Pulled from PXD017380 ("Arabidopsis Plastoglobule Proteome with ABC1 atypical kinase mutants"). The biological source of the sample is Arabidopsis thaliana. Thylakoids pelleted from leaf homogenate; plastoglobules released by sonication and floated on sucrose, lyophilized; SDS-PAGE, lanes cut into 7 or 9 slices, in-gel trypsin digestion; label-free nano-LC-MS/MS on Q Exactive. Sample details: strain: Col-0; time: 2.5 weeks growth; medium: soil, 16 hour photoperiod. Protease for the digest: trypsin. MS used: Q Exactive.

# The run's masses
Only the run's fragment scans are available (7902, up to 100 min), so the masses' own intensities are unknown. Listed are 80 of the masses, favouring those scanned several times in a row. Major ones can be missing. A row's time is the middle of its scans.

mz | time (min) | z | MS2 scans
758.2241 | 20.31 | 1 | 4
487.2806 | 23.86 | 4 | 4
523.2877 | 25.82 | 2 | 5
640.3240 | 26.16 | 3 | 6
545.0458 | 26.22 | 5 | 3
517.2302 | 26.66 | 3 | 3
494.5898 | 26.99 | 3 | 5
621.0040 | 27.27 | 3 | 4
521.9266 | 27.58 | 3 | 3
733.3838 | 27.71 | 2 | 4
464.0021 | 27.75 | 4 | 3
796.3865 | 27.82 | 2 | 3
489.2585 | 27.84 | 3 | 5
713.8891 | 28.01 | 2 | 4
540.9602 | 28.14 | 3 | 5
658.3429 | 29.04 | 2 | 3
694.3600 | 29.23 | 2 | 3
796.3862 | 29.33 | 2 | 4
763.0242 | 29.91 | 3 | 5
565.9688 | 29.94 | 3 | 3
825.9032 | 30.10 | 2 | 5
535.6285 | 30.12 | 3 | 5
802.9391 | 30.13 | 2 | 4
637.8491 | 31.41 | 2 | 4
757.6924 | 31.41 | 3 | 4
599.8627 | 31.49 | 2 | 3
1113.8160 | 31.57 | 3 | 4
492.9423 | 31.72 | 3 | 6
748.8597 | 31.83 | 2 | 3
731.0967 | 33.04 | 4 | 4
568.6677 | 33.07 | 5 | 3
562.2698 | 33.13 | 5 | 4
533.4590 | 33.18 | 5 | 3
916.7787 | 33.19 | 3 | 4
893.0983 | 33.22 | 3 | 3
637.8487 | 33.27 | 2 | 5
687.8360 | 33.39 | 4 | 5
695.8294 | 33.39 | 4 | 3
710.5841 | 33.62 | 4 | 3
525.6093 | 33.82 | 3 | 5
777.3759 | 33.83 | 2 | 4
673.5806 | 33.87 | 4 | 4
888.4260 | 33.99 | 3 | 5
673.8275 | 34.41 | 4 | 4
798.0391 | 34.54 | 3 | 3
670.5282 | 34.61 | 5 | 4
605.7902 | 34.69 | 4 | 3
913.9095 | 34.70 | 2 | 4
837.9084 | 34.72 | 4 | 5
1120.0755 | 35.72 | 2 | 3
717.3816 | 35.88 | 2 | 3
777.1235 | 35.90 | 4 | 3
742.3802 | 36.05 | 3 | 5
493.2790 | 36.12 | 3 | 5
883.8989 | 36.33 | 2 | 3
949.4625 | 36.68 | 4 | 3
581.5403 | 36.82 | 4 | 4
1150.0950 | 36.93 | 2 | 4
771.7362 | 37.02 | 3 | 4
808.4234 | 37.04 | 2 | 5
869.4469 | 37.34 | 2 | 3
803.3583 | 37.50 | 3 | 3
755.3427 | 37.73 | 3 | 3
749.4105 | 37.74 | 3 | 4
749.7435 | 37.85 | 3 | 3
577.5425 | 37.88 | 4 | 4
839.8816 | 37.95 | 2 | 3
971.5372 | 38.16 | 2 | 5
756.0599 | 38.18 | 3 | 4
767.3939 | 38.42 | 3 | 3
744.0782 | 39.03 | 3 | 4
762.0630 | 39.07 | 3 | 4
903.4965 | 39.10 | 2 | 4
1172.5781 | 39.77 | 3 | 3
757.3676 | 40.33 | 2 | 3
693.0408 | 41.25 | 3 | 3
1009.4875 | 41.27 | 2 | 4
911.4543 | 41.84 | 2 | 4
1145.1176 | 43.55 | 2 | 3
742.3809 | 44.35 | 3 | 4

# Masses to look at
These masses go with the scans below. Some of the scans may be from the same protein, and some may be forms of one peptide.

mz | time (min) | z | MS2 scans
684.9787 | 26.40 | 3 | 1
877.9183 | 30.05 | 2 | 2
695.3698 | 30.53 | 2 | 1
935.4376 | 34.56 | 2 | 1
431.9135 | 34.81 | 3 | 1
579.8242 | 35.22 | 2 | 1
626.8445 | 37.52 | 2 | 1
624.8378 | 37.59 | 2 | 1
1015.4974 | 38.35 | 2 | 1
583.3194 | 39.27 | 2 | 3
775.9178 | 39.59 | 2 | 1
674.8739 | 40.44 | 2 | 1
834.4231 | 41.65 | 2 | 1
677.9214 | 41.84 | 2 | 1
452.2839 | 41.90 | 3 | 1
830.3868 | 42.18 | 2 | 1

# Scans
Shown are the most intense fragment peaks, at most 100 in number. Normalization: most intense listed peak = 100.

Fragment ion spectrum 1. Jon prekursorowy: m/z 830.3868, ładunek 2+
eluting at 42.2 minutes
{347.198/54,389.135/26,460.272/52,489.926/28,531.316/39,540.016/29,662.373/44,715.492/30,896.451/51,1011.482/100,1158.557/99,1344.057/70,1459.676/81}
Candidates, best first:
  LSGDEFDSFMALAEK (prob. 0.90)
Source protein: Protein disulfide isomerase-like 1-2 (PDIL1-2, Q9SRG3)
What each peak is: y(3) (347.198); y(4) (460.272); y(5) (531.316); y(8) (896.451); y(9) (1011.482); y(10) (1158.557)

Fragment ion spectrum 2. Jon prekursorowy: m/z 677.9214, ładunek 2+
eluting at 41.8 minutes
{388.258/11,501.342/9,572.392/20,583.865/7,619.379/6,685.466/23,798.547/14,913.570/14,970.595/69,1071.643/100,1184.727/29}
Candidates, best first:
  VALTGDIIALAGLK (prob. 0.99)
Source protein: Elongation factor G, chloroplastic (CPEFG, Q9SI75)
What each peak is: y(4) (388.258); y(5) (501.342); y(12)-H2O 2+ (583.865); y(13)-H2O 2+ (619.379); y(7) (685.466); y(8) (798.547); y(9) (913.570); y(10) (970.595); y(11) (1071.643); y(12) (1184.727)

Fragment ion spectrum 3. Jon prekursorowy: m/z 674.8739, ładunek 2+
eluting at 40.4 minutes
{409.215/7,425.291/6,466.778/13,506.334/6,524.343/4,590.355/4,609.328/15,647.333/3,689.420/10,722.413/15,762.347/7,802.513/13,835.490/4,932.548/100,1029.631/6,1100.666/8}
Candidates, best first:
  ESSIPLITVFDK (prob. 0.90)
Source protein: Protein disulfide isomerase-like 1-1 (PDIL1-1, Q9XI01)
What each peak is: y(3) (409.215); y(8) 2+ (466.778); PLITV internal (524.343); y(5) (609.328); y(6) (722.413); y(7) (835.490); y(8) (932.548)
Apparently also in the isolation window: TFANLLVSSGVIK (2+), giving y(6) (590.355); y(7) (689.420); y(8) (802.513); y(10) (1029.631); y(11) (1100.666)

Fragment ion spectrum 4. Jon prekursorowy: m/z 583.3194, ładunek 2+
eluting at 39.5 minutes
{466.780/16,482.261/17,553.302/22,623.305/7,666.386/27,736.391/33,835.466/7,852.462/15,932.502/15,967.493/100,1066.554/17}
Candidates, best first:
  VVDWLASTFK (prob. 0.99)
Source protein: Heat shock 70 kDa protein 7, chloroplastic (HSP70-7, Q9LTX9)
What each peak is: y(4) (482.261); y(5) (553.302); y(6) (666.386); y(7) (852.462); y(8) (967.493); y(9) (1066.554)

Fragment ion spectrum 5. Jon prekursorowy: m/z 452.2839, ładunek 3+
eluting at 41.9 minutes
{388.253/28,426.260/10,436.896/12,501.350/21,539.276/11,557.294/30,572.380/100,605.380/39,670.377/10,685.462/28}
Candidates, best first:
  VALTGDIIALAGLK (prob. 0.90)
Source protein: Elongation factor G, chloroplastic (CPEFG, Q9SI75)
What each peak is: y(4) (388.253); b(6) (557.294); y(6) (572.380); b(7) (670.377); y(7) (685.462)

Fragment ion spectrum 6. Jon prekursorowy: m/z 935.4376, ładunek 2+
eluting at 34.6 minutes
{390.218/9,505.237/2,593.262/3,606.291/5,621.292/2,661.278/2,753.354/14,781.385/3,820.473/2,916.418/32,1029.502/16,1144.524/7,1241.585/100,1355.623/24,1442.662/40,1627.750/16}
Candidates, best first:
  EIGQSNPDIYFTDSAGR (prob. 0.99)
Source protein: Beta-amylase 2, chloroplastic (BAM2, O65258)
What each peak is: y(5) (505.237); y(6) (606.291); y(11) 2+ (621.292); y(7) (753.354); y(8) (916.418); y(9) (1029.502); y(10) (1144.524); y(11) (1241.585); y(12) (1355.623); y(13) (1442.662); y(15) (1627.750)

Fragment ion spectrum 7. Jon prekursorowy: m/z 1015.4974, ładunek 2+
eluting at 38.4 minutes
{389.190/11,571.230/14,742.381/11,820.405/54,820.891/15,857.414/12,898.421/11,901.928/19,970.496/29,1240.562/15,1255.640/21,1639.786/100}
Candidates, best first:
  VQYPGTEGEVLDYGEFVK (prob. 0.90)
Source protein: Glycine dehydrogenase (decarboxylating) 2, mitochondrial (GLDP2, O80988)
What each peak is: y(6) (742.381); y(15) 2+ (820.405); y(7) (857.414); y(16) 2+ (901.928); y(8) (970.496); y(11) (1255.640); y(15) (1639.786)

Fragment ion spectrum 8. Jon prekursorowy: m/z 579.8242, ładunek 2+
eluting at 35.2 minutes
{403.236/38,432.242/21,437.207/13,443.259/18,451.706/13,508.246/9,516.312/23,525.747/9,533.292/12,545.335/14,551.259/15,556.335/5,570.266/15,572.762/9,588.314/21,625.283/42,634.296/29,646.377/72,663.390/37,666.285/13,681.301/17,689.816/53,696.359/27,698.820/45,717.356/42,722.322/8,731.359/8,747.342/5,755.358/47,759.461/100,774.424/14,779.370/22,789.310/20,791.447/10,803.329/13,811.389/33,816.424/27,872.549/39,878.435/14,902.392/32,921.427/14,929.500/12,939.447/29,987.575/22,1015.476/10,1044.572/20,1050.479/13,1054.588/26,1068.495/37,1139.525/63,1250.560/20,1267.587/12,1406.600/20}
Candidates, best first:
  NGDIITIDIGK (prob. 0.99)
Source protein: Dihydroxy-acid dehydratase, chloroplastic (DHAD, Q9LIR4)
What each peak is: y(4) (432.242); y(5) (545.335); y(6) (646.377); y(7) (759.461); y(8) (872.549); y(9) (987.575)

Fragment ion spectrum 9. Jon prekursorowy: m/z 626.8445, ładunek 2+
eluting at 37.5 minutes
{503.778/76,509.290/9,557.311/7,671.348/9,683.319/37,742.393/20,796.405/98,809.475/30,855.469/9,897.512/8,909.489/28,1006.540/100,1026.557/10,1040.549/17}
Candidates, best first:
  FVPILC[+71.0371]GSAFK (prob. 0.35)
Source protein: Elongation factor G, chloroplastic (CPEFG, Q9SI75), if the peptide is right
What each peak is: y(9) 2+ (503.778); y(6) (683.319); y(7) (796.405); y(8) (909.489); y(9) (1006.540)

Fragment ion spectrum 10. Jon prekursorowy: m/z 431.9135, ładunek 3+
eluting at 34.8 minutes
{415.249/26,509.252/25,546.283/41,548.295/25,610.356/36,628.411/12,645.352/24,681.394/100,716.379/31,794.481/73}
Compared with scan 4, this peptide measures about 128.09 Da heavier. Shifted by that mass: scan 4's y(4) to 610.356 (y(5) here), y(5) to 681.394 (y(6) here), y(6) to 794.481 (y(7) here).
Candidates, best first:
  VVDWLASTFKK (prob. 0.90)
Source protein: Heat shock 70 kDa protein 7, chloroplastic (HSP70-7, Q9LTX9)
What each peak is: y(9) 2+ (548.295); y(5) (610.356); y(6) (681.394); y(7) (794.481)

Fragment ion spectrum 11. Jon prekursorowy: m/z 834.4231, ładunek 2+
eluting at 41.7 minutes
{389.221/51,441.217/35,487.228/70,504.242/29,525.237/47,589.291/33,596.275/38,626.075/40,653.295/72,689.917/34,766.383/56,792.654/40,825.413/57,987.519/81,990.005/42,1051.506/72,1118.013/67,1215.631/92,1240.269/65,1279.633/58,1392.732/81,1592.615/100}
Candidates, best first:
  QFIDIGDILGASGSM[+15.9949]K (prob. 0.90)
Source protein: Lysine--tRNA ligase, chloroplastic/mitochondrial (OVA5, Q9LJE2)
What each peak is: b(3) (389.221); b(4)-NH3 (487.228); b(4) (504.242); y(5) (525.237); y(6) (596.275); y(7) (653.295); y(8) (766.383); p-H2O 2+ (825.413); y(11)-CH4SO (987.519); y(11) (1051.506); y(13)-CH4SO (1215.631); y(13) (1279.633); y(14) (1392.732)

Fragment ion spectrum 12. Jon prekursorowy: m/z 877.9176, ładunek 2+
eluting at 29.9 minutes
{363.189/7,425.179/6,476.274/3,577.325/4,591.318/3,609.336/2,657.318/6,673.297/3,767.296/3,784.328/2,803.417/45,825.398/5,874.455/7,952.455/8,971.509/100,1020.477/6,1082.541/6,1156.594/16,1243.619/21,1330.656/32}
Candidates, best first:
  FNYSSGQPAPETITDK (prob. 0.99)
Source protein: Phosphoglucomutase, chloroplastic (PGMP, Q9SCY0)
What each peak is: y(3) (363.189); b(3) (425.179); y(4) (476.274); y(5) (577.325); y(13)-NH3 2+ (657.318); b(7)-NH3 (767.296); b(7) (784.328); y(7) (803.417); y(8) (874.455); y(9) (971.509); y(10)-NH3 (1082.541); y(11) (1156.594); y(12) (1243.619); y(13) (1330.656)

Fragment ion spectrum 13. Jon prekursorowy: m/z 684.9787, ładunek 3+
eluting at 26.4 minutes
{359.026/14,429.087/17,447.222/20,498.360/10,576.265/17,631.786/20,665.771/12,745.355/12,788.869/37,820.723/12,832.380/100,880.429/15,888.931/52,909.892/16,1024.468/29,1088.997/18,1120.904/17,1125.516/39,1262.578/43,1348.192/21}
Candidates, best first:
  EM[+15.9949]ISSVQHTGEYVEGENK (prob. 0.99)
Source protein: Isoleucine--tRNA ligase, chloroplastic/mitochondrial (OVA2, Q8RXK8)
What each peak is: y(4) (447.222); y(5) (576.265); y(11) 2+ (631.786); y(13) 2+ (745.355); y(14) 2+ (788.869); b(15) 2+ (832.380); y(16)-NH3 2+ (880.429); y(16) 2+ (888.931); y(9) (1024.468); y(10) (1125.516); y(11) (1262.578)

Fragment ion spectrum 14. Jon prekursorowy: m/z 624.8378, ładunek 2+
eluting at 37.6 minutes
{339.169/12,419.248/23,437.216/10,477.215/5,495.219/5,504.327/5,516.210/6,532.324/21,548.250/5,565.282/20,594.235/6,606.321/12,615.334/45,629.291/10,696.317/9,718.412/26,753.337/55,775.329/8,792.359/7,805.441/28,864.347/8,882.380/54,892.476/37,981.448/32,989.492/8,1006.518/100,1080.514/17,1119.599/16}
Candidates, best first:
  QLNSSWILMR with an M+1 precursor (prob. 0.99)
Source protein: Aminopeptidase P2 (APP2, Q8RY11)
What each peak is: b(3)-NH3 (339.169); y(3) (419.248); y(4) (532.324); p-H2O 2+ (615.334); y(5) (718.412); y(6) (805.441); y(7) (892.476); y(8)-NH3 (989.492); y(8) (1006.518); y(9) (1119.599)

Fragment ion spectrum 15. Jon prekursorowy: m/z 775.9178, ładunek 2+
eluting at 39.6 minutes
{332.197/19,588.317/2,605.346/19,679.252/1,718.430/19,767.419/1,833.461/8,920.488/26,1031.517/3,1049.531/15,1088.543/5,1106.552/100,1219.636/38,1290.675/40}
Candidates, best first:
  LFALGESDLPYAVR (prob. 0.99)
Source protein: Probable carotenoid cleavage dioxygenase 4, chloroplastic (CCD4, O49675)
What each peak is: b(3) (332.197); y(5)-NH3 (588.317); y(5) (605.346); y(6) (718.430); y(7) (833.461); y(8) (920.488); y(9)-H2O (1031.517); y(9) (1049.531); y(10)-H2O (1088.543); y(10) (1106.552); y(11) (1219.636); y(12) (1290.675)

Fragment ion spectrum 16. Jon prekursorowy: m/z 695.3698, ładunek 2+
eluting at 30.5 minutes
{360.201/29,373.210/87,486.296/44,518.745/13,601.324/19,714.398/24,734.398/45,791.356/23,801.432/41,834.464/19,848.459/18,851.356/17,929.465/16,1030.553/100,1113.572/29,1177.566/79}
Candidates, best first:
  IVM[+15.9949]TQSLDLPEK (prob. 0.99)
Source protein: Riboflavin biosynthesis protein PYRR, chloroplastic (PYRR, Q9STY4)
What each peak is: b(3) (360.201); y(3) (373.210); y(4) (486.296); y(5) (601.324); y(6) (714.398); y(7) (801.432); y(9) (1030.553); y(10) (1177.566)

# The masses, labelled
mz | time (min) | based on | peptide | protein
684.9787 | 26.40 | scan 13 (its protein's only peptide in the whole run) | EM[+15.9949]ISSVQHTGEYVEGENK | OVA2 (rests on one peptide)
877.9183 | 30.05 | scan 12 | FNYSSGQPAPETITDK | PGMP
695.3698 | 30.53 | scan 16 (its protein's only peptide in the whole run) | IVM[+15.9949]TQSLDLPEK | PYRR (rests on one peptide)
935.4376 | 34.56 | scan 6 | EIGQSNPDIYFTDSAGR | BAM2
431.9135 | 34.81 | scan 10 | VVDWLASTFKK | HSP70-7
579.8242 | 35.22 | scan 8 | NGDIITIDIGK | DHAD
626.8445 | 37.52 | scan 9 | FVPILC[+71.0371]GSAFK (only a guess) | CPEFG, if the peptide is right
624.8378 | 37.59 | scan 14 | QLNSSWILMR with an M+1 precursor | APP2
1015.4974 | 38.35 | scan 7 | VQYPGTEGEVLDYGEFVK | GLDP2
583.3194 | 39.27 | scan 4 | VVDWLASTFK | HSP70-7
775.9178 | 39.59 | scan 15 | LFALGESDLPYAVR | CCD4
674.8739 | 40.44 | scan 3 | ESSIPLITVFDK | PDIL1-1
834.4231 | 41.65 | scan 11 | QFIDIGDILGASGSM[+15.9949]K | OVA5
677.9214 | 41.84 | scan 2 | VALTGDIIALAGLK | CPEFG
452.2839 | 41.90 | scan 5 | VALTGDIIALAGLK | CPEFG
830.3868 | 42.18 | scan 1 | LSGDEFDSFMALAEK | PDIL1-2

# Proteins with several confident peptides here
- Scans 4 and 10: 2 peptides of Heat shock 70 kDa protein 7, chloroplastic (HSP70-7, Q9LTX9). These scans cover residues 307-317 of its 718 residues.